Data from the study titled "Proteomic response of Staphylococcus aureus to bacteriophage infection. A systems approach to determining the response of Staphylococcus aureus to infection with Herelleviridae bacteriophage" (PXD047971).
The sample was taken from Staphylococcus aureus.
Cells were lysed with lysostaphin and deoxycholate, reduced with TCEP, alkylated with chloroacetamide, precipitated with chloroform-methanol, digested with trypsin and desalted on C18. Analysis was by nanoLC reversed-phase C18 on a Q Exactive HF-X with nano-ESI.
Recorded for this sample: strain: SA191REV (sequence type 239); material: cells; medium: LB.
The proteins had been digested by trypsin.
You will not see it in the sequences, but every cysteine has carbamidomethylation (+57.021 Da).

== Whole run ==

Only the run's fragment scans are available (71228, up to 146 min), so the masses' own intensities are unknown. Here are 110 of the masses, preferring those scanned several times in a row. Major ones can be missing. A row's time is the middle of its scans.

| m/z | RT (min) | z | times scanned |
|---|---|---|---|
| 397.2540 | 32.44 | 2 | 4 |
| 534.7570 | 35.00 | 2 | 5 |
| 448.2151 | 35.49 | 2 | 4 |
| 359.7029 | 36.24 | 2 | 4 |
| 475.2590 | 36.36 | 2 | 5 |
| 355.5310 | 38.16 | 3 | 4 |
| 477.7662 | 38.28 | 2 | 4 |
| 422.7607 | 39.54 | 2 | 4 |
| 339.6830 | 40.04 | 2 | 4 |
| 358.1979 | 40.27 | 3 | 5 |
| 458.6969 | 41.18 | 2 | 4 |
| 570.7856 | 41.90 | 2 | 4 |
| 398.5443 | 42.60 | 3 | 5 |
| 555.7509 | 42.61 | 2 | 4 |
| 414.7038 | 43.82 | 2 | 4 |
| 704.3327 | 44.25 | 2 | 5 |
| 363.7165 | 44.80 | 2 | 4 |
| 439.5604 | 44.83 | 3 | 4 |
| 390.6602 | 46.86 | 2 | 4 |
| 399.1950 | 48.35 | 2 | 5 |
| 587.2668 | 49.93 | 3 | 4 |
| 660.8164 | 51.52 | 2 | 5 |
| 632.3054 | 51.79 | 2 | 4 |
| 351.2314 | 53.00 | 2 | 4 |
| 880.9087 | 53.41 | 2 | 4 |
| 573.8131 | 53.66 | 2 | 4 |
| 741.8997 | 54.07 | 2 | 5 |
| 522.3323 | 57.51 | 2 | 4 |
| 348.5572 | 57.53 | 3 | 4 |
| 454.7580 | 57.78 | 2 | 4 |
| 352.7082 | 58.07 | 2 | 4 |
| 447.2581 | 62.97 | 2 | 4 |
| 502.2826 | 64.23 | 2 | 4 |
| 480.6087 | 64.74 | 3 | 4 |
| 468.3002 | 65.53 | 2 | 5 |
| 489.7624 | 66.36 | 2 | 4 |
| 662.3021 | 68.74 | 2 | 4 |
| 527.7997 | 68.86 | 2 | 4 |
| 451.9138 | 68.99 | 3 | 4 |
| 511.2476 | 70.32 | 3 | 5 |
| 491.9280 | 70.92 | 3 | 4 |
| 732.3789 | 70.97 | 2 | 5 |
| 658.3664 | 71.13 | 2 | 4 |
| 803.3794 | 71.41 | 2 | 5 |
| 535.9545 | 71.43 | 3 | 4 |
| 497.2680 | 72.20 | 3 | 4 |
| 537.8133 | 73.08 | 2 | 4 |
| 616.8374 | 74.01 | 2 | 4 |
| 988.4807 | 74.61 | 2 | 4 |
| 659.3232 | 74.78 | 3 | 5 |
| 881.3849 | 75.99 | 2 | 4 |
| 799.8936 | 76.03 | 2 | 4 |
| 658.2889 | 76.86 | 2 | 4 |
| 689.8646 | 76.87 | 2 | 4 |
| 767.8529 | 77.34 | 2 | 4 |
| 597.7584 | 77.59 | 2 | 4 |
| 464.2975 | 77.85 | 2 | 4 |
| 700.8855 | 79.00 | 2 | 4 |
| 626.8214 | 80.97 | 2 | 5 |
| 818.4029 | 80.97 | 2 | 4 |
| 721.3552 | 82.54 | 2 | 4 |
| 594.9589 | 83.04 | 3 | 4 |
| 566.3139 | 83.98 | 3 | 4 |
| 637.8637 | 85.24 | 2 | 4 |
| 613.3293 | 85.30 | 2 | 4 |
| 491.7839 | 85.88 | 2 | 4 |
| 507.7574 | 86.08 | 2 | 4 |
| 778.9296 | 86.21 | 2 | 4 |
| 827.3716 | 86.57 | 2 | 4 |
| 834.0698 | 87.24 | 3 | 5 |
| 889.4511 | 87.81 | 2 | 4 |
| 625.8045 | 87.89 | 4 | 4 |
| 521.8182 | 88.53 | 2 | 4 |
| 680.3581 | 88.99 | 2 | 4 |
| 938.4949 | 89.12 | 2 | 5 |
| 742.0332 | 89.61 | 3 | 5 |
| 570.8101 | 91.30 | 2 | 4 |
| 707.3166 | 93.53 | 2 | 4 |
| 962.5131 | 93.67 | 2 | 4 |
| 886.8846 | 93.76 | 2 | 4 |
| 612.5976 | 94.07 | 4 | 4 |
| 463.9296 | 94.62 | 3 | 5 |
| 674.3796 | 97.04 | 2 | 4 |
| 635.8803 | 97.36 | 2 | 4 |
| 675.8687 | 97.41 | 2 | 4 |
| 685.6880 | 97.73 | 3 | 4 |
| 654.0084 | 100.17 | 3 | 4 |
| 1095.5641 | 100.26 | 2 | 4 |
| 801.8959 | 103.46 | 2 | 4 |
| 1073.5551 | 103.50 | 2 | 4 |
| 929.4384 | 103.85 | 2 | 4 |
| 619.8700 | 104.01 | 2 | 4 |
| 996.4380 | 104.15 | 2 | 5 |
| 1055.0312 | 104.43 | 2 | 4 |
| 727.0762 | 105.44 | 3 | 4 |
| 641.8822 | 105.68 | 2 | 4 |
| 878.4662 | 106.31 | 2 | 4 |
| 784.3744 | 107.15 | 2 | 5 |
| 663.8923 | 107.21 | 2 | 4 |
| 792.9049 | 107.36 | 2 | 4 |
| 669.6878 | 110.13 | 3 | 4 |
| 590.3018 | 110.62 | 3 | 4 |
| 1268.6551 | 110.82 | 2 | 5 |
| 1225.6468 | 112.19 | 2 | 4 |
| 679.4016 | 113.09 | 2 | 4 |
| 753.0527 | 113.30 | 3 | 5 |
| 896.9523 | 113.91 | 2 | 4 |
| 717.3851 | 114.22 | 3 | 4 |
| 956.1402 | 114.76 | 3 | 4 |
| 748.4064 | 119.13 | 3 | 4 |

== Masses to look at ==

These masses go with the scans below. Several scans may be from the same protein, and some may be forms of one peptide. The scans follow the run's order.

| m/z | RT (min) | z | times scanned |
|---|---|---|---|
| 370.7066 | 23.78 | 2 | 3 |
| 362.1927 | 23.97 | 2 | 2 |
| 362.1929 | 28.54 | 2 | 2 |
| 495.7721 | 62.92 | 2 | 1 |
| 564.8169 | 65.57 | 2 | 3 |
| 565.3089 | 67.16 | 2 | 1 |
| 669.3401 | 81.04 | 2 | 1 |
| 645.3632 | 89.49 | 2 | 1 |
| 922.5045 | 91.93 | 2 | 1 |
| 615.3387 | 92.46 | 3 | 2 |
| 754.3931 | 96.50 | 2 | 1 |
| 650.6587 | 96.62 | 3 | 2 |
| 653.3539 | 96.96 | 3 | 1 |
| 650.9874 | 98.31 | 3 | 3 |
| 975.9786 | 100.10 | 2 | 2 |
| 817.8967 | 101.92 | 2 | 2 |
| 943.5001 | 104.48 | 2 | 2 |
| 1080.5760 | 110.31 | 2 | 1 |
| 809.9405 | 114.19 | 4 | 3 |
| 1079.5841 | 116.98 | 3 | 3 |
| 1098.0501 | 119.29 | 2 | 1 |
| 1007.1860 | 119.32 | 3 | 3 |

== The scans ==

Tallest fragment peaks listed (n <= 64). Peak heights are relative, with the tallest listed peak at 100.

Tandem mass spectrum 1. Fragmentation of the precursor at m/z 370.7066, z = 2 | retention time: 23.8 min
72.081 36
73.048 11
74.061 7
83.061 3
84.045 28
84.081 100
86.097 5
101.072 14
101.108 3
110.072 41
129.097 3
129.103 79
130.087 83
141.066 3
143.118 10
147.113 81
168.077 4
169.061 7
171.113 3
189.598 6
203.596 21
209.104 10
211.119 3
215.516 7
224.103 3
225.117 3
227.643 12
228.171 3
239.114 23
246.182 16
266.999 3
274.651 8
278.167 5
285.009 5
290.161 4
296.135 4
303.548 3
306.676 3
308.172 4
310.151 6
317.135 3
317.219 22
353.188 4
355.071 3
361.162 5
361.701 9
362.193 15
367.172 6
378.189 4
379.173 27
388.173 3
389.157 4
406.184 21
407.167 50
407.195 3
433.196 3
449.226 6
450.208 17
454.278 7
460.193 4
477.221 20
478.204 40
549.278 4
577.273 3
Likeliest peptide: QGTHAVK
How sure: 99%
Alternatives: none
Protein: Large ribosomal subunit protein uL4 (rplD, P61058)
Peak labels: 84.081 Imm-K-NH3; 130.087 y1-NH3; 147.113 y1; 129.103 y1-H2O; 407.167 b4-NH3; 110.072 Imm-H; 478.204 b5-NH3; 72.081 Imm-V; 84.045 Imm-Q-NH3; 239.114 b5-H2O++; 317.219 y3; 203.596 b4-H2O++; 406.184 b4-H2O; 477.221 b5-H2O; 246.182 y2; 362.193 precursor-NH3++; 101.072 a1; 227.643 y4++; 209.104 int(HA); 143.118 int(AV-CO); 361.701 precursor-H2O++; 169.061 b2-NH3; 74.061 Imm-T; 454.278 y4; 367.172 int(GTHA); 310.151 int(THA); 278.167 y5++; 296.135 int(GTH); 308.172 int(HAV); 168.077 b2-H2O; 228.171 y2-H2O; 171.113 int(AV); 577.273 b6-NH3; 306.676 y6++; 101.108 Imm-K

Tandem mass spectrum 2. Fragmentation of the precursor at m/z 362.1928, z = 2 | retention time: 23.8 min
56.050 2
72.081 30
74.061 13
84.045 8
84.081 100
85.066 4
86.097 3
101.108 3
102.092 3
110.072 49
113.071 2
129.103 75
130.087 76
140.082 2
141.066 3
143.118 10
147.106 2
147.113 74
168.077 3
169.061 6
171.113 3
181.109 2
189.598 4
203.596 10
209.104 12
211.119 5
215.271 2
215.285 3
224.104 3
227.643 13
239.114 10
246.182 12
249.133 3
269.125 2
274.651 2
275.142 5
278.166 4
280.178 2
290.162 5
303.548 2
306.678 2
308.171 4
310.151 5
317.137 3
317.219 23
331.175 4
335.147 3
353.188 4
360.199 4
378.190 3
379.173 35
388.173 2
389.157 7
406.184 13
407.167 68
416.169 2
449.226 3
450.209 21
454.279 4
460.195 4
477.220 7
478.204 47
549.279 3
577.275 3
Compared with scan 1, the neutral mass is about 17.03 Da lighter. The peaks in common include that scan's y1, y2, y3, y4, y4++, y5++ and y6++.
Likeliest peptide: (-17.03)-QGTHAVK
How sure: 99%
Alternatives: none
Protein: Large ribosomal subunit protein uL4 (rplD, P61058)
Peak labels: 84.081 Imm-K-NH3; 130.087 y1-NH3; 129.103 y1-H2O; 147.113 y1; 407.167 b4; 110.072 Imm-H; 478.204 b5; 379.173 a4; 72.081 Imm-V; 317.219 y3; 450.209 a5; 74.061 Imm-T; 227.643 y4++; 246.182 y2; 209.104 int(HA); 239.114 int(TH); 143.118 int(AV-CO); 84.045 a1; 389.157 b4-H2O; 169.061 b2; 310.151 int(THA); 211.119 int(TH-CO); 308.171 int(HAV); 278.166 y5++; 460.195 b5-H2O; 454.279 y4; 353.188 precursor-H2O++; 171.113 int(AV); 549.279 a6; 577.275 b6; 101.108 Imm-K; 141.066 a2; 181.109 int(HA-CO); 306.678 y6++

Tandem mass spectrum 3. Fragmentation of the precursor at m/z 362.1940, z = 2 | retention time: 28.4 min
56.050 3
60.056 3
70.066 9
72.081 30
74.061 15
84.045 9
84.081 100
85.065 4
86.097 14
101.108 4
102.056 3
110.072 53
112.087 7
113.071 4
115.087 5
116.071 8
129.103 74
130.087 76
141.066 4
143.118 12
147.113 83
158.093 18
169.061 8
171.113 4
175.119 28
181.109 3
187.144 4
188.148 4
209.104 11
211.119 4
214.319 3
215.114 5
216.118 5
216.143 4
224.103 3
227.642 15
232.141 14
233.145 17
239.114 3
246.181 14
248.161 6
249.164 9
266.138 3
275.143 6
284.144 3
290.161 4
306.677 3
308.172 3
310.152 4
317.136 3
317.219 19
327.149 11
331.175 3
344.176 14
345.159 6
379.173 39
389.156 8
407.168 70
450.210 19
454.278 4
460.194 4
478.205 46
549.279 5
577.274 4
The same precursor as scan 2, but 5 min later. Recurring here: scan 2's b5, b6, y1, y2, y3, y4, y4++ and y6++.
Likeliest peptide: (-17.03)-QGTHAVK
How sure: 99%
Alternatives: none
Protein: Large ribosomal subunit protein uL4 (rplD, P61058)
Peak labels: 84.081 Imm-K-NH3; 147.113 y1; 130.087 y1-NH3; 129.103 y1-H2O; 407.168 b4; 110.072 Imm-H; 478.205 b5; 379.173 a4; 72.081 Imm-V; 450.210 a5; 317.219 y3; 227.642 y4++; 74.061 Imm-T; 246.181 y2; 143.118 int(AV-CO); 209.104 int(HA); 84.045 a1; 389.156 b4-H2O; 169.061 b2; 549.279 a6; 171.113 int(AV); 577.274 b6; 454.278 y4; 141.066 a2; 211.119 int(TH-CO); 460.194 b5-H2O; 310.152 int(THA); 101.108 Imm-K; 239.114 int(TH); 308.172 int(HAV); 181.109 int(HA-CO); 306.677 y6++

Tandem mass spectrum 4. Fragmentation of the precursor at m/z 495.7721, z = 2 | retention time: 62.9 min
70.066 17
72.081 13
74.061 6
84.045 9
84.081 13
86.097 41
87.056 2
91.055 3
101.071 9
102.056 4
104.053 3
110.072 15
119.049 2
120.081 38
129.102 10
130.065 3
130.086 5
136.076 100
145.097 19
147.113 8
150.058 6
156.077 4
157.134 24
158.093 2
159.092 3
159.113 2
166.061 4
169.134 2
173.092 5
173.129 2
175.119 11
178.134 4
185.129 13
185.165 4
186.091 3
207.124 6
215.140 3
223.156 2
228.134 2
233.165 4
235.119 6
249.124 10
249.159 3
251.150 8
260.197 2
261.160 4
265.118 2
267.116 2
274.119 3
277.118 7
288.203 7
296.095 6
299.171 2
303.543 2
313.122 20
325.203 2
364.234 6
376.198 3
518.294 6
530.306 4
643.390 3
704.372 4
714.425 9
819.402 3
Likeliest peptide: FEAINLQR
How sure: 55%
Alternatives: none
Protein: Large ribosomal subunit protein uL4 (rplD, P61058), if the peptide is right
Peak labels: 86.097 Imm-L/I; 120.081 Imm-F; 175.119 y1; 249.124 a2; 84.045 Imm-E-H2O; 714.425 y6; 101.071 Imm-Q; 277.118 b2; 530.306 y4; 102.056 Imm-E; 643.390 y5; 158.093 y1-NH3; 87.056 Imm-N; 299.171 int(AIN)

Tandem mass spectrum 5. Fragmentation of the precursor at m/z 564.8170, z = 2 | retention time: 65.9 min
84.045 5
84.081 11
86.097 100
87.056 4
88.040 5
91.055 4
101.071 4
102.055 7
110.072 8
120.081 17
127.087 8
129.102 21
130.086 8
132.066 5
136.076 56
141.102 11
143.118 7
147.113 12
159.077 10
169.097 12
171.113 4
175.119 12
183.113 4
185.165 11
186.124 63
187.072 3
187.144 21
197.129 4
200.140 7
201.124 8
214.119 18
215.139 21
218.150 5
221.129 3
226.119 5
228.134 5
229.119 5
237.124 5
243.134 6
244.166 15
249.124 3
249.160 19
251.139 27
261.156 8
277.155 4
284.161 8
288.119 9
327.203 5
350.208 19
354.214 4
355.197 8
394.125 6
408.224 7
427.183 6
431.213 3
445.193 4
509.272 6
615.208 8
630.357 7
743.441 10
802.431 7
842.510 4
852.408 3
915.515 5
Likeliest peptide: NVLSTLEQPK
How sure: 90%
Alternatives: none
Protein: Large ribosomal subunit protein uL4 (rplD, P61058)
Peak labels: 86.097 Imm-L/I; 186.124 a2; 129.102 y1-H2O; 214.119 b2; 244.166 y2; 147.113 y1; 84.081 Imm-K-NH3; 130.086 y1-NH3; 355.197 y3-NH3; 802.431 y7; 102.055 Imm-E; 327.203 b3; 915.515 y8; 84.045 Imm-E-H2O; 354.214 y3-H2O; 87.056 a1; 101.071 Imm-Q; 431.213 int(STLE)

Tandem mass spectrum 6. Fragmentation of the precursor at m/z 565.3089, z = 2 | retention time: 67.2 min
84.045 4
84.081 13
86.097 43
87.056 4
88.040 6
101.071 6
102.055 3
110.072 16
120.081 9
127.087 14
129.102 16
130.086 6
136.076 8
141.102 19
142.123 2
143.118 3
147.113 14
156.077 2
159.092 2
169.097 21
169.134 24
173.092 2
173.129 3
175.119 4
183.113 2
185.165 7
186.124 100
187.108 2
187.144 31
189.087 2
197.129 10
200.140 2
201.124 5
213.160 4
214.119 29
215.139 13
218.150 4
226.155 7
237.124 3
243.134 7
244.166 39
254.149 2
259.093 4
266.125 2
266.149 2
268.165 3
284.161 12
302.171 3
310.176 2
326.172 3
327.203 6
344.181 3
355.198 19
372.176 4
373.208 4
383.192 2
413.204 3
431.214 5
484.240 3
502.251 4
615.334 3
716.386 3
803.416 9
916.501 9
Against scan 5, the neutral mass is about 0.98 Da heavier. The peaks in common include that scan's b2, b3, y1 and y2. Shifted by that mass: that scan's y7 to 803.416, y8 to 916.501.
Likeliest peptide: NVLSTLEQ(+0.98)PK
How sure: 99%
Alternatives: none
Protein: Large ribosomal subunit protein uL4 (rplD, P61058)
Peak labels: 186.124 a2; 86.097 Imm-L/I; 244.166 y2; 187.144 int(TL-CO); 214.119 b2; 355.198 y3-H2O; 129.102 y1-H2O; 147.113 y1; 84.081 Imm-K-NH3; 215.139 int(TL); 284.161 int(LST-H2O); 197.129 int(TL-H2O); 803.416 y7; 916.501 y8; 226.155 y2-H2O; 185.165 int(VL-CO); 243.134 int(LE); 130.086 y1-NH3; 327.203 b3; 201.124 int(LS); 431.214 int(STLE); 502.251 y4; 84.045 Imm-E-H2O; 87.056 a1; 372.176 int(LEQ(+0.98)); 259.093 int(EQ(+0.98)); 213.160 int(VL); 373.208 y3; 484.240 y4-H2O; 615.334 y5; 302.171 int(LST); 173.129 int(LS-CO); 716.386 y6; 102.055 Imm-E; 326.172 int(TLE-H2O); 344.181 int(TLE); 310.176 b3-NH3; 183.113 int(LS-H2O); 189.087 int(ST)

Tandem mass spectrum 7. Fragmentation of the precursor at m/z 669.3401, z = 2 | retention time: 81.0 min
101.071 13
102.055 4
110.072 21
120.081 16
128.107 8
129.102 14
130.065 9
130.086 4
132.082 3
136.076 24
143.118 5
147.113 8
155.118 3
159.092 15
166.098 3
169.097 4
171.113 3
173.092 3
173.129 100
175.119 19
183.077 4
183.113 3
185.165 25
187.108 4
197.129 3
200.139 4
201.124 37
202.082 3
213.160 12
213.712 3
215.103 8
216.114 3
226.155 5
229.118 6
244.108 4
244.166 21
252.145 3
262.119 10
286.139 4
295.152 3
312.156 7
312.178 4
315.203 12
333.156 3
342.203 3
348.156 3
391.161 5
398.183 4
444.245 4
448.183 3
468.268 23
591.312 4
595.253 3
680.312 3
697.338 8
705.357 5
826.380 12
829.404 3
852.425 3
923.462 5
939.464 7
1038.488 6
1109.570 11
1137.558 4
Likeliest peptide: TVVDAFNFEAPK
How sure: 99%
Alternatives: none
Protein: Large ribosomal subunit protein uL4 (rplD, P61058)
Peak labels: 173.129 a2; 201.124 b2; 244.166 y2; 120.081 Imm-F; 129.102 y1-H2O; 315.203 y3; 147.113 y1; 1038.488 y9; 923.462 y8; 705.357 y6; 226.155 y2-H2O; 391.161 int(NFE); 444.245 y4; 286.139 int(VDA); 1137.558 y10; 102.055 Imm-E; 591.312 y5; 130.086 y1-NH3; 448.183 int(DAFN); 852.425 y7; 333.156 int(AFN); 183.113 b2-H2O; 348.156 int(FEA)

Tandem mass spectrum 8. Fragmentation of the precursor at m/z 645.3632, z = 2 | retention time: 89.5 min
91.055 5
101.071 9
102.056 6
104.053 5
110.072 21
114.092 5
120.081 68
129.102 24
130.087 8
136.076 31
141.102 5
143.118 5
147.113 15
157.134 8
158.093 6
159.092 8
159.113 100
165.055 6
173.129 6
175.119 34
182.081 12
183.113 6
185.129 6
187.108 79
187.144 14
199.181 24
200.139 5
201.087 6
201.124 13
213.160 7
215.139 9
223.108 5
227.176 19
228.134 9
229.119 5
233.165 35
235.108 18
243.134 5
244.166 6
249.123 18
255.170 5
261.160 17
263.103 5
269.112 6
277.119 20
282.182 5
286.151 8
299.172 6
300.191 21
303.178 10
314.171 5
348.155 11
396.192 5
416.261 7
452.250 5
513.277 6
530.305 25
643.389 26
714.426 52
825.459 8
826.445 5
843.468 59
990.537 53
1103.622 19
Likeliest peptide: SVLFEAINLQR
How sure: 99%
Alternatives: none
Protein: Large ribosomal subunit protein uL4 (rplD, P61058)
Peak labels: 159.113 a2; 187.108 b2; 120.081 Imm-F; 843.468 y7; 990.537 y8; 714.426 y6; 233.165 int(LF-CO); 175.119 y1; 643.389 y5; 530.305 y4; 300.191 b3; 277.119 int(FE); 1103.622 y9; 249.123 int(FE-CO); 261.160 int(LF); 348.155 int(FEA); 303.178 y2; 101.071 Imm-Q; 228.134 int(IN); 286.151 y2-NH3; 825.459 y7-H2O; 157.134 int(AI-CO); 416.261 y3; 213.160 int(VL); 185.129 int(AI); 513.277 y4-NH3; 102.056 Imm-E; 299.172 int(AIN); 158.093 y1-NH3; 201.087 int(EA); 282.182 b3-H2O; 826.445 y7-NH3; 314.171 int(EAI); 200.139 int(IN-CO)

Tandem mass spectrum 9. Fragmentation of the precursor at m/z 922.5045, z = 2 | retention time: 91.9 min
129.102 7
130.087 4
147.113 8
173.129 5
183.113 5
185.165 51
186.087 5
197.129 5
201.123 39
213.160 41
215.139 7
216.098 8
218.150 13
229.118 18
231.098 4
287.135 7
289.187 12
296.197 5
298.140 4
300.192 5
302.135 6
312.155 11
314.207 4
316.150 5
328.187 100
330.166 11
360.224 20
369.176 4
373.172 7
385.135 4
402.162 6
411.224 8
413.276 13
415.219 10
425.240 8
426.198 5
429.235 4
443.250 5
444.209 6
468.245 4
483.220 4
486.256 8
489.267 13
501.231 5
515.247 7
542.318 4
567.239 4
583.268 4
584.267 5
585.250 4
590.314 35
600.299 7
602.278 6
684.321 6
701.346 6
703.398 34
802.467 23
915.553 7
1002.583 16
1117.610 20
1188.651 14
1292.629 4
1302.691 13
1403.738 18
Likeliest peptide: VLDITNADSLVITEAAAK
How sure: 99%
Alternatives: none
Protein: Large ribosomal subunit protein uL4 (rplD, P61058)
Peak labels: 328.187 b3; 185.165 a2; 213.160 b2; 201.123 y2-NH3; 590.314 y6; 703.398 y7; 802.467 y8; 1117.610 y11; 360.224 y4; 1403.738 y14; 229.118 int(LD); 1002.583 y10; 1188.651 y12; 1302.691 y13; 489.267 y5; 218.150 y2; 413.276 int(SLVI); 289.187 y3; 330.166 int(DIT); 312.155 int(DIT-H2O); 415.219 int(DSLV); 216.098 int(TN); 147.113 y1; 129.102 y1-H2O; 287.135 int(TNA); 215.139 int(IT); 915.553 y9; 373.172 int(TEAA); 402.162 int(TNAD); 302.135 int(TEA); 444.209 int(DITN); 197.129 int(IT-H2O); 186.087 int(NA); 300.192 a3; 296.197 int(VIT-H2O); 443.250 int(LDIT); 316.150 int(DSL); 298.140 int(DSL-H2O); 314.207 int(VIT); 130.087 y1-NH3; 542.318 b5; 231.098 int(TE)

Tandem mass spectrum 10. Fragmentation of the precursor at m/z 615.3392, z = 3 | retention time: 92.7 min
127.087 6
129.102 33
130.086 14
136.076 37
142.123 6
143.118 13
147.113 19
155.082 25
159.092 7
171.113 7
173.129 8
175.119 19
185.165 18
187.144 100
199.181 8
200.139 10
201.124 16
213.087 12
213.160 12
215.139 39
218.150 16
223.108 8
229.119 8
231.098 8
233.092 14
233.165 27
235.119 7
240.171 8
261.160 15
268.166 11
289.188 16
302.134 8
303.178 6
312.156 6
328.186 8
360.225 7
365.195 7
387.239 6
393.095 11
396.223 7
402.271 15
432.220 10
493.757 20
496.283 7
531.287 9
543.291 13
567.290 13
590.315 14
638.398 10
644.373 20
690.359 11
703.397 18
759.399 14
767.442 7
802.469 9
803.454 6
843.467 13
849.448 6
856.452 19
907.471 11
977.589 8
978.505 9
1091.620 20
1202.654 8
Same neutral mass as scan 9, at another charge. The peaks in common include that scan's b3, y1, y2, y3, y4, y6, y7 and y8.
Likeliest peptide: VLDITNADSLVITEAAAK
How sure: 99%
Alternatives: none
Protein: Large ribosomal subunit protein uL4 (rplD, P61058)
Peak labels: 129.102 y1-H2O; 147.113 y1; 703.397 y7; 185.165 a2; 201.124 y2-NH3; 289.188 y3; 218.150 y2; 130.086 y1-NH3; 590.315 y6; 213.160 b2; 200.139 y2-H2O; 802.469 y8; 328.186 b3; 360.225 y4

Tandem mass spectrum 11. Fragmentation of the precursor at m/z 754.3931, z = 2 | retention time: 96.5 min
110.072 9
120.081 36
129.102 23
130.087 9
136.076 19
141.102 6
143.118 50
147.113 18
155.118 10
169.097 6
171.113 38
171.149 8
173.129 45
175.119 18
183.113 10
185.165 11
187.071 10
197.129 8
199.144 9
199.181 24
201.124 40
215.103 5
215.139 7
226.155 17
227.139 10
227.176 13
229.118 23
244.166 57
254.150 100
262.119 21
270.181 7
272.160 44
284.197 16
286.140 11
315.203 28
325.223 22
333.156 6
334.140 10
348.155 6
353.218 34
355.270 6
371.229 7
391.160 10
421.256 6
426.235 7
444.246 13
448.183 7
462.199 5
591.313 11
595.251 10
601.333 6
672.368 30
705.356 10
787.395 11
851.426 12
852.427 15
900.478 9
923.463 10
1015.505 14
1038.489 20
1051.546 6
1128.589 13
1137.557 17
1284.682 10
Compared with scan 7, this peptide measures about 170.11 Da heavier. The peaks in common include scan 7's y3, y4, y5, y6, y7, y8, y9 and y10. Moved by the same mass: scan 7's b2 to 371.229 (b4 here).
Likeliest peptide: GLTVVDAFNFEAPK
How sure: 99%
Alternatives: none
Protein: Large ribosomal subunit protein uL4 (rplD, P61058)
Peak labels: 254.150 b3-H2O; 244.166 y2; 143.118 a2; 173.129 int(TV-CO); 272.160 b3; 201.124 int(TV); 171.113 b2; 120.081 Imm-F; 353.218 b4-H2O; 315.203 y3; 129.102 y1-H2O; 262.119 int(FN); 1038.489 y9; 147.113 y1; 226.155 y2-H2O; 1137.557 y10; 852.427 y7; 444.246 y4; 286.140 int(VDA); 591.313 y5; 705.356 y6; 923.463 y8; 391.160 int(NFE); 183.113 int(TV-H2O); 187.071 int(DA); 227.139 y2-NH3; 334.140 int(DAF); 130.087 y1-NH3; 199.144 int(VV); 171.149 int(VV-CO); 197.129 int(LT-H2O); 215.139 int(LT); 448.183 int(DAFN); 371.229 b4; 426.235 y4-H2O; 169.097 int(AP); 333.156 int(AFN); 348.155 int(FEA); 141.102 int(AP-CO); 462.199 int(NFEA); 215.103 int(VD)

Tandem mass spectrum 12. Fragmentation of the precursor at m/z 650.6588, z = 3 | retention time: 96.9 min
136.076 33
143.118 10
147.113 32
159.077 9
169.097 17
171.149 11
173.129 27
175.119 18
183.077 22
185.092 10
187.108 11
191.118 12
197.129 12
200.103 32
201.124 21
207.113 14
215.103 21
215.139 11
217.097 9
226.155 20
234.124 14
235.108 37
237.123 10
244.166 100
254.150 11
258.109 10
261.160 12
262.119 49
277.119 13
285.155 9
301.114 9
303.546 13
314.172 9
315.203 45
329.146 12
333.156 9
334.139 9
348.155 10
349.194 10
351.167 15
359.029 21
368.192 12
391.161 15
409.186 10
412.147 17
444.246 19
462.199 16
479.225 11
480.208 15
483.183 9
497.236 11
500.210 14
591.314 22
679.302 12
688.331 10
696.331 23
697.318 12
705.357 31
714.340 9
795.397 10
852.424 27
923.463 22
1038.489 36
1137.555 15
Relative to scan 11, this peptide measures about 442.18 Da heavier. Shared peaks include scan 11's y3, y4, y5, y6, y7, y8, y9 and y10. Moved by the same mass: scan 11's b3 to 714.340 (b7 here).
Likeliest peptide: AQENGLTVVDAFNFEAPK
How sure: 99%
Alternatives: none
Protein: Large ribosomal subunit protein uL4 (rplD, P61058)
Peak labels: 244.166 y2; 262.119 int(FN); 315.203 y3; 1038.489 y9; 200.103 b2; 147.113 y1; 705.357 y6; 173.129 int(TV-CO); 852.424 y7; 696.331 b7-H2O; 591.314 y5; 923.463 y8; 183.077 b2-NH3; 201.124 int(TV); 215.103 int(VD); 226.155 y2-H2O; 444.246 y4; 169.097 int(AP); 462.199 int(NFEA); 391.161 int(NFE); 1137.555 y10; 500.210 b5; 234.124 int(FN-CO); 277.119 int(FE); 697.318 b7-NH3; 329.146 b3; 197.129 int(LT-H2O); 215.139 int(LT); 187.108 int(VD-CO); 258.109 int(QE); 795.397 b8-H2O; 348.155 int(FEA); 688.331 y6-NH3; 409.186 int(FNF); 333.156 int(AFN); 301.114 int(ENG); 483.183 b5-NH3; 334.139 int(DAF); 714.340 b7; 285.155 int(NGL); 314.172 int(VVD)

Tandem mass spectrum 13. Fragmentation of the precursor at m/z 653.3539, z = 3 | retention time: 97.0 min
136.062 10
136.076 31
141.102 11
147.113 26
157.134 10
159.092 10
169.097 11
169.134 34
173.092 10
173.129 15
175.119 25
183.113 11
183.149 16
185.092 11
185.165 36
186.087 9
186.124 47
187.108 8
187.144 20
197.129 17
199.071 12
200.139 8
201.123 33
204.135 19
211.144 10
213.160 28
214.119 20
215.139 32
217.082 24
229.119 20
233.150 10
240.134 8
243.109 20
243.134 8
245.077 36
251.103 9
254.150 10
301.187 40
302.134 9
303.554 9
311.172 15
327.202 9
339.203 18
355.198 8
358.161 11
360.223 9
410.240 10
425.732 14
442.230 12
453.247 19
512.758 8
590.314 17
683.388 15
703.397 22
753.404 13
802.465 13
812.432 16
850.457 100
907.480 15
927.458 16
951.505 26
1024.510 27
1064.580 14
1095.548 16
Against scan 10, the neutral mass is about 114.04 Da heavier. Shared peaks include that scan's y1, y4, y6, y7 and y8. Shifted by that mass: scan 10's b2 to 327.202 (b3 here), b3 to 442.230 (b4 here).
Likeliest peptide: NVLDITNADSLVITEAAAK
How sure: 90%
Alternatives: none
Protein: Large ribosomal subunit protein uL4 (rplD, P61058)
Peak labels: 186.124 a2; 201.123 y2-NH3; 147.113 y1; 703.397 y7; 214.119 b2; 590.314 y6; 802.465 y8; 442.230 b4; 327.202 b3; 360.223 y4; 200.139 y2-H2O

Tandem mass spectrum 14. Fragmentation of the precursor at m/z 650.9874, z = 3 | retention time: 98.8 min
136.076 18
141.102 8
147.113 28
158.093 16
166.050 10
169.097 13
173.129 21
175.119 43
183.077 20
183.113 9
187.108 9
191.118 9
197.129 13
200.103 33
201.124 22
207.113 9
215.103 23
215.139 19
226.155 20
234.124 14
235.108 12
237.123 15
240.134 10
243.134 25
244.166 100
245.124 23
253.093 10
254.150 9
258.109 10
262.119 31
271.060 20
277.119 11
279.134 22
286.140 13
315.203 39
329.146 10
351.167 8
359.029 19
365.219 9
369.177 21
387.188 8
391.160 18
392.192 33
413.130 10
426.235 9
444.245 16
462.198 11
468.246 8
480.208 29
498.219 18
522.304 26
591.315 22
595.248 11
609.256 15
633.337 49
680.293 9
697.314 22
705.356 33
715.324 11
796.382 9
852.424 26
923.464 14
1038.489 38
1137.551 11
Relative to scan 12, this peptide measures about 0.99 Da heavier. The peaks in common include scan 12's y3, y4, y5, y6, y7, y8, y9 and y10. Shifted by that mass: scan 12's b7 to 715.324.
Likeliest peptide: AQEN(+0.98)GLTVVDAFNFEAPK
How sure: 95%
Alternatives: none
Protein: Large ribosomal subunit protein uL4 (rplD, P61058)
Peak labels: 244.166 y2; 315.203 y3; 1038.489 y9; 705.356 y6; 200.103 b2; 147.113 y1; 852.424 y7; 697.314 b7-H2O; 591.315 y5; 183.077 b2-NH3; 226.155 y2-H2O; 391.160 int(NFE); 444.245 y4; 923.464 y8; 286.140 int(N(+0.98)GL); 715.324 b7; 462.198 int(NFEA); 1137.551 y10; 329.146 b3; 796.382 b8-H2O; 426.235 y4-H2O; 387.188 int(N(+0.98)GLT)

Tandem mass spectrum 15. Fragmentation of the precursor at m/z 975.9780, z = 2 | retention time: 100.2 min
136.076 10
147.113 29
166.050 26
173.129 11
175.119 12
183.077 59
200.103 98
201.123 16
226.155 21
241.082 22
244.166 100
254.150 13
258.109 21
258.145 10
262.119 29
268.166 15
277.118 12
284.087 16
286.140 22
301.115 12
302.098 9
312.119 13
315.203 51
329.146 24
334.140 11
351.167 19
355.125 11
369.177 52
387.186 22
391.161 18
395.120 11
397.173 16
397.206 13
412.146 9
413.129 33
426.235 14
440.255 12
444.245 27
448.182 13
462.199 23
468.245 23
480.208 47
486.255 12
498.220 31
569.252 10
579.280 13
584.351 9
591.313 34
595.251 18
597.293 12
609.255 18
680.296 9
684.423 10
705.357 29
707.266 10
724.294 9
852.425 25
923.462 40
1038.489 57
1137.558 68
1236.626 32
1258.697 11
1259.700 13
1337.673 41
The same neutral mass as scan 14, at another charge. Recurring here: scan 14's y3, y4, y5, y6, y7, y8, y9 and y10.
Likeliest peptide: AQEN(+0.98)GLTVVDAFNFEAPK
How sure: 95%
Alternatives: none
Protein: Large ribosomal subunit protein uL4 (rplD, P61058)
Peak labels: 244.166 y2; 200.103 b2; 1137.558 y10; 183.077 b2-NH3; 1038.489 y9; 315.203 y3; 1337.673 y12; 923.462 y8; 591.313 y5; 1236.626 y11; 705.357 y6; 262.119 int(FN); 147.113 y1; 444.245 y4; 852.425 y7; 329.146 b3; 462.199 int(NFEA); 387.186 int(N(+0.98)GLT); 286.140 int(N(+0.98)GL); 258.109 int(QE); 226.155 y2-H2O; 391.161 int(NFE); 284.087 int(EN(+0.98)G-H2O); 201.123 int(TV); 426.235 y4-H2O; 448.182 int(DAFN); 312.119 b3-NH3; 277.118 int(FE); 334.140 int(DAF); 173.129 int(TV-CO); 302.098 int(EN(+0.98)G)

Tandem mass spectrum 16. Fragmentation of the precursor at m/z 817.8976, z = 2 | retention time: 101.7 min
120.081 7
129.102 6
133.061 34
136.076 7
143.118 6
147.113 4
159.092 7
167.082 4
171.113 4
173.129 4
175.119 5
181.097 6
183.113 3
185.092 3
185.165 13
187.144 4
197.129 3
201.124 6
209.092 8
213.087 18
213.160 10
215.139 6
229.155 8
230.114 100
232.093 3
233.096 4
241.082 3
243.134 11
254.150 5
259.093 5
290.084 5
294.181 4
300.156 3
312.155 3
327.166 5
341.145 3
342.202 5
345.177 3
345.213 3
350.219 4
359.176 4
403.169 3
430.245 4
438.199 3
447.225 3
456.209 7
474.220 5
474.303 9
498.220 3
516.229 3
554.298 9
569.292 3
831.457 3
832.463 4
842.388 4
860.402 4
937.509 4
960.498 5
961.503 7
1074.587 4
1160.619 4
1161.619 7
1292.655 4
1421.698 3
Likeliest peptide: SGSIELSDAVFGIEPN
How sure: 90%
Alternatives: none
Protein: Large ribosomal subunit protein uL4 (rplD, P61058)
Peak labels: 230.114 y2; 133.061 y1; 213.087 y2-NH3; 243.134 int(IE); 456.209 b5-H2O; 120.081 Imm-F; 215.139 int(IE-CO); 201.124 int(SI); 143.118 int(AV-CO); 327.166 b4-H2O; 474.220 b5; 171.113 int(AV); 173.129 int(SI-CO); 842.388 b9-H2O; 860.402 b9; 232.093 b3; 300.156 int(GIE); 569.292 b6-H2O; 447.225 int(FGIE); 183.113 int(SI-H2O); 345.177 b4; 341.145 y3-H2O

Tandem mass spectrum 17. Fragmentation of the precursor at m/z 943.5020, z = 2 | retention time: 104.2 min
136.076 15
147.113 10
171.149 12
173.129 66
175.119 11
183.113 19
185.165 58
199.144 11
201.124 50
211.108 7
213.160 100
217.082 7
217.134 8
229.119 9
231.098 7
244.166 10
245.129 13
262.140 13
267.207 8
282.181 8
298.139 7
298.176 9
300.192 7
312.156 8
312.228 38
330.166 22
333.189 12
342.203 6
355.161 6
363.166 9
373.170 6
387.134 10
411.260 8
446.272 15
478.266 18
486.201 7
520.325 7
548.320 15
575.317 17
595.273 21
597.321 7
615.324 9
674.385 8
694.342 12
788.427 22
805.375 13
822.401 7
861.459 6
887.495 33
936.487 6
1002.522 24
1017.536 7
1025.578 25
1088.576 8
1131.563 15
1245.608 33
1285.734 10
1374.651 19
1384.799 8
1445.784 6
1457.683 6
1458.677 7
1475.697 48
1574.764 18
Likeliest peptide: VLVVTENEDVNVELSAR
How sure: 90%
Alternatives: none
Protein: Large ribosomal subunit protein uL4 (rplD, P61058)
Peak labels: 213.160 b2; 185.165 a2; 1475.697 y13; 312.228 b3; 1245.608 y11; 887.495 y8; 1002.522 y9; 788.427 y7; 1374.651 y12; 1574.764 y14; 575.317 y5; 446.272 y4; 1131.563 y10; 333.189 y3; 171.149 int(VV-CO); 175.119 y1; 199.144 int(VV); 229.119 int(VE); 282.181 int(VVT-H2O); 674.385 y6; 211.108 int(VE-H2O); 231.098 int(TE); 300.192 int(VVT); 1458.677 y13-NH3; 1457.683 y13-H2O; 342.203 int(VEL)
Likely also present: TVEVDGYNAIQVGFEDK (2+), giving 147.113 y1; 201.124 b2; 262.140 y2; 330.166 b3; 595.273 y5; 694.342 y6; 822.401 y7

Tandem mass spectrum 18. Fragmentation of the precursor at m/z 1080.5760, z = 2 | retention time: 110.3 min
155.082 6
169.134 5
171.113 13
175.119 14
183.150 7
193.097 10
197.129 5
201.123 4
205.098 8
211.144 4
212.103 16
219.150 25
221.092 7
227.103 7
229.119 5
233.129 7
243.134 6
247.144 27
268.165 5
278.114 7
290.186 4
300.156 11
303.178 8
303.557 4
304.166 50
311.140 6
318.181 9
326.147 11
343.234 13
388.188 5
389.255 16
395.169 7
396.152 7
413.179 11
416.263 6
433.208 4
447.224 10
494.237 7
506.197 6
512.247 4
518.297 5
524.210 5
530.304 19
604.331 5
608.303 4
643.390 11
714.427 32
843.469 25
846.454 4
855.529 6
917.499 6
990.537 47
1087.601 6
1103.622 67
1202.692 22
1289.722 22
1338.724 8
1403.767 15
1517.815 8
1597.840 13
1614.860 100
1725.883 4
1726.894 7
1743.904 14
Relative to scan 8, this peptide measures about 870.43 Da heavier. The peaks in common include scan 8's y2, y3, y4, y5, y6, y7, y8 and y9.
Likeliest peptide: VFGIEPNNSVLFEAINLQR
How sure: 99%
Alternatives: none
Protein: Large ribosomal subunit protein uL4 (rplD, P61058)
Peak labels: 1614.860 y14; 1103.622 y9; 304.166 b3; 990.537 y8; 714.427 y6; 247.144 b2; 219.150 a2; 843.469 y7; 1289.722 y11; 1202.692 y10; 530.304 y4; 212.103 int(PN); 1403.767 y12; 1743.904 y15; 175.119 y1; 171.113 int(GI); 1597.840 y14-NH3; 413.179 int(PNNS); 300.156 int(GIE); 643.390 y5; 326.147 int(PNN); 447.224 int(FGIE); 318.181 int(FGI); 303.178 y2; 205.098 int(FG); 1517.815 y13; 1726.894 b16-H2O; 227.103 int(EP); 416.263 y3; 243.134 int(IE); 1725.883 y15-H2O; 512.247 int(PNNSV)

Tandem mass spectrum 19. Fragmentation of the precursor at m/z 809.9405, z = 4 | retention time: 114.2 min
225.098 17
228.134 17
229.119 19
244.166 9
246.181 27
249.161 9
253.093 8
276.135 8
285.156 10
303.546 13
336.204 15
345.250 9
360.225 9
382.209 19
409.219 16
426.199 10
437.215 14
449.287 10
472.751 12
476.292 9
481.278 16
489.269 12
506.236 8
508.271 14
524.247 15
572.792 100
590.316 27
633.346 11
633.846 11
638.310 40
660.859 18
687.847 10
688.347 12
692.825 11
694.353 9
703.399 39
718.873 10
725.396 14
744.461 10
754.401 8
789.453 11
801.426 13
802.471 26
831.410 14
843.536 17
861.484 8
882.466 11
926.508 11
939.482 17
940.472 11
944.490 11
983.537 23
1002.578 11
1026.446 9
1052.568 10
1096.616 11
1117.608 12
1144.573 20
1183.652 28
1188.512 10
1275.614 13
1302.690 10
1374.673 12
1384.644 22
Against scan 13, this peptide measures about 1278.69 Da heavier. Recurring here: scan 13's y4, y6, y7 and y8.
Likeliest peptide: NIPGVQVTTAQGLNVLDITNADSLVITEAAAK
How sure: 90%
Alternatives: none
Protein: Large ribosomal subunit protein uL4 (rplD, P61058)
Peak labels: 703.399 y7; 590.316 y6; 802.471 y8; 382.209 b4; 228.134 b2; 481.278 b5; 1117.608 y11; 489.269 y5; 1002.578 y10; 285.156 int(GVQ); 1302.690 y13; 360.225 y4

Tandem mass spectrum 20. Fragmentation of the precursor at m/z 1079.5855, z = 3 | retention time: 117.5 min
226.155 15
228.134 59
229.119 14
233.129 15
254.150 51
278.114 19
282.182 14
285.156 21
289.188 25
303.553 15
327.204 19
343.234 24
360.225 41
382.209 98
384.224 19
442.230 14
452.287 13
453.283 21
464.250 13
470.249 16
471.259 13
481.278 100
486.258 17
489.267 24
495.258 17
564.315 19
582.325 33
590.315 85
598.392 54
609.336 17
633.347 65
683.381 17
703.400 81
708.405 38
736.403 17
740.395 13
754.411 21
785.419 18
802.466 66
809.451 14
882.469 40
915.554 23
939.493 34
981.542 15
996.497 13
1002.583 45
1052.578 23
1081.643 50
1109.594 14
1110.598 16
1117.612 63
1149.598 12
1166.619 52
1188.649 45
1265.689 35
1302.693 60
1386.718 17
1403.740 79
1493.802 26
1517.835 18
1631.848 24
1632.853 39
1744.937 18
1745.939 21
Same neutral mass as scan 19, at another charge, but 3 min later. The peaks in common include that scan's y4, y5, y6, y7, y8, y10, y11 and y13.
Likeliest peptide: NIPGVQVTTAQGLNVLDITNADSLVITEAAAK
How sure: 99%
Alternatives: none
Protein: Large ribosomal subunit protein uL4 (rplD, P61058)
Peak labels: 481.278 b5; 382.209 b4; 590.315 y6; 703.400 y7; 1403.740 y14; 802.466 y8; 1117.612 y11; 1302.693 y13; 228.134 b2; 1166.619 b12; 254.150 int(PGV); 1188.649 y12; 1002.583 y10; 360.225 y4; 1632.853 y16 isotope; 708.405 b7; 582.325 int(PGVQVT); 289.188 y3; 1631.848 y16; 489.267 y5; 915.554 y9; 285.156 int(GVQ); 1745.939 y17 isotope; 453.283 a5; 327.204 int(VQV); 384.224 int(GVQV); 1744.937 y17; 1386.718 y14-NH3; 609.336 b6; 1110.598 b11 isotope; 981.542 b10; 1109.594 b11; 809.451 b8; 442.230 int(NVLD); 229.119 int(LD); 471.259 y5-H2O; 464.250 b5-NH3; 1149.598 b12-NH3

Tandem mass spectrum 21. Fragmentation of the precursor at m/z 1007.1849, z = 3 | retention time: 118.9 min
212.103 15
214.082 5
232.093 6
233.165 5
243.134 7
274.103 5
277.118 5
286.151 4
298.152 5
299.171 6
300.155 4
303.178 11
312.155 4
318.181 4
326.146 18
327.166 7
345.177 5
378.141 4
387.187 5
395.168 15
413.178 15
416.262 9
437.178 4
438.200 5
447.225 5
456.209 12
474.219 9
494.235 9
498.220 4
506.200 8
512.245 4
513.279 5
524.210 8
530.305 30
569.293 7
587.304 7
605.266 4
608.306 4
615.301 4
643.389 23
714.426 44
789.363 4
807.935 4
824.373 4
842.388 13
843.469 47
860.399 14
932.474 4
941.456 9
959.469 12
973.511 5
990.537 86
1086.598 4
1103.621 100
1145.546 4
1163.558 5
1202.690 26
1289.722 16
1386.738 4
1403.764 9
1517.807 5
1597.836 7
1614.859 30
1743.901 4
Compared with scan 18, this peptide measures about 859.40 Da heavier. Recurring here: that scan's y8, y9, y10, y11, y12, y13, y14 and y15. Shifted by that mass: that scan's b3 to 1163.558 (b12 here).
Likeliest peptide: SGSIELSDAVFGIEPNNSVLFEAINLQR
How sure: 99%
Alternatives: none
Protein: Large ribosomal subunit protein uL4 (rplD, P61058)
Peak labels: 1103.621 y9; 990.537 y8; 843.469 y7; 714.426 y6; 530.305 y4; 1614.859 y14; 1202.690 y10; 643.389 y5; 326.146 int(PNN); 1289.722 y11; 212.103 int(PN); 413.178 int(PNNS); 860.399 b9; 842.388 b9-H2O; 959.469 b10; 456.209 b5-H2O; 303.178 y2; 474.219 b5; 941.456 b10-H2O; 1403.764 y12; 416.262 y3; 569.293 b6-H2O; 1597.836 y14-NH3; 327.166 b4-H2O; 587.304 b6; 243.134 int(IE); 299.171 int(AIN); 232.093 b3; 274.103 int(SDA); 1163.558 b12; 1517.807 y13; 214.082 b3-H2O; 513.279 y4-NH3; 345.177 b4; 973.511 y8-NH3; 447.225 int(FGIE); 387.187 int(GSIE); 277.118 int(FE); 300.155 int(GIE); 512.245 int(PNNSV); 789.363 b8; 1086.598 y9-NH3; 1145.546 b12-H2O; 1743.901 y15; 1386.738 y12-NH3; 286.151 y2-NH3; 318.181 int(AVF); 807.935 y14++

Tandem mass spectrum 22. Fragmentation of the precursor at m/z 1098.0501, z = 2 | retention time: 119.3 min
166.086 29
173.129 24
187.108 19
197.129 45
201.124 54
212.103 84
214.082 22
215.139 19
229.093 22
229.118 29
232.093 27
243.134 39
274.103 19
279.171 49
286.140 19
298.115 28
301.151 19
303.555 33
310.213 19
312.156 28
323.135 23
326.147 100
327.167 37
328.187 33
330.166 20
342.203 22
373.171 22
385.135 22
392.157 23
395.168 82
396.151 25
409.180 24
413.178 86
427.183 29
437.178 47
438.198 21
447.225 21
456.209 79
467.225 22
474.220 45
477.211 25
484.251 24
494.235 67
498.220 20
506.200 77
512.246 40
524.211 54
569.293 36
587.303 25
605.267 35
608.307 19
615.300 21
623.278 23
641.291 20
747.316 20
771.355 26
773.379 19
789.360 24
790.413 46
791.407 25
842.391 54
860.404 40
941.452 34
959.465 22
Relative to scan 16, the neutral mass is about 560.30 Da heavier. The peaks in common include scan 16's b3, b5 and b9. Moved by the same mass: that scan's y2 to 790.413 (y7 here).
Likeliest peptide: SGSIELSDAVFGIEPNNSVLF
How sure: 90%
Alternatives: none
Protein: Large ribosomal subunit protein uL4 (rplD, P61058)
Peak labels: 326.147 int(PNN); 413.178 int(PNNS); 456.209 b5-H2O; 842.391 b9-H2O; 279.171 y2; 790.413 y7; 474.220 b5; 860.404 b9; 512.246 int(PNNSV); 327.167 b4-H2O; 569.293 b6-H2O; 941.452 b10-H2O; 166.086 y1; 312.156 int(SIE-H2O); 232.093 b3; 771.355 b8-H2O; 587.303 b6; 789.360 b8; 214.082 b3-H2O; 959.465 b10; 373.171 int(SDAV); 447.225 int(FGIE); 330.166 int(SIE); 773.379 y7-NH3; 301.151 int(NSV); 286.140 int(DAV); 274.103 int(SDA)

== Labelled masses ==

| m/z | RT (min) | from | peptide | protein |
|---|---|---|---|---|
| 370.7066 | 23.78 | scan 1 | QGTHAVK | rplD |
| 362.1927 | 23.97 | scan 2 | (-17.03)-QGTHAVK | rplD |
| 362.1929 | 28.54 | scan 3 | (-17.03)-QGTHAVK | rplD |
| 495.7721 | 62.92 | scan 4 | FEAINLQR (uncertain) | rplD, if the peptide is right |
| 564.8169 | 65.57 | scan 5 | NVLSTLEQPK | rplD |
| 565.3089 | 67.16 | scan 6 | NVLSTLEQ(+0.98)PK | rplD |
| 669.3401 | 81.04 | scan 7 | TVVDAFNFEAPK | rplD |
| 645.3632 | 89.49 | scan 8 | SVLFEAINLQR | rplD |
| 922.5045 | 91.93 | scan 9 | VLDITNADSLVITEAAAK | rplD |
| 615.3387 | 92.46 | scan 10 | VLDITNADSLVITEAAAK | rplD |
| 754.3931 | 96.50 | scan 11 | GLTVVDAFNFEAPK | rplD |
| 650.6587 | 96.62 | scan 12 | AQENGLTVVDAFNFEAPK | rplD |
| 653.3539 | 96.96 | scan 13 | NVLDITNADSLVITEAAAK | rplD |
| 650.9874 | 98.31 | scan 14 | AQEN(+0.98)GLTVVDAFNFEAPK | rplD |
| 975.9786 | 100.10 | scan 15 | AQEN(+0.98)GLTVVDAFNFEAPK | rplD |
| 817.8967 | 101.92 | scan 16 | SGSIELSDAVFGIEPN | rplD |
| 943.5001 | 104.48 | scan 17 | VLVVTENEDVNVELSAR | rplD |
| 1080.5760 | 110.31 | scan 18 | VFGIEPNNSVLFEAINLQR | rplD |
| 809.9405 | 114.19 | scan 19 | NIPGVQVTTAQGLNVLDITNADSLVITEAAAK | rplD |
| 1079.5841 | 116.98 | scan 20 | NIPGVQVTTAQGLNVLDITNADSLVITEAAAK | rplD |
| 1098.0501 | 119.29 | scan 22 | SGSIELSDAVFGIEPNNSVLF | rplD |
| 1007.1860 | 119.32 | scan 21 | SGSIELSDAVFGIEPNNSVLFEAINLQR | rplD |

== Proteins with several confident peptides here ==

- Scans 1, 2, 3, 5, 6, 7, 8, 9, 10, 11, 12, 13, 14, 15, 16, 17, 18, 19, 20, 21 and 22: 14 peptides of Large ribosomal subunit protein uL4 (rplD, P61058). These scans cover residues 14-41, 46-52, 118-135, 141-150 and 152-200 of its 207 residues. Scan 4 may belong here too.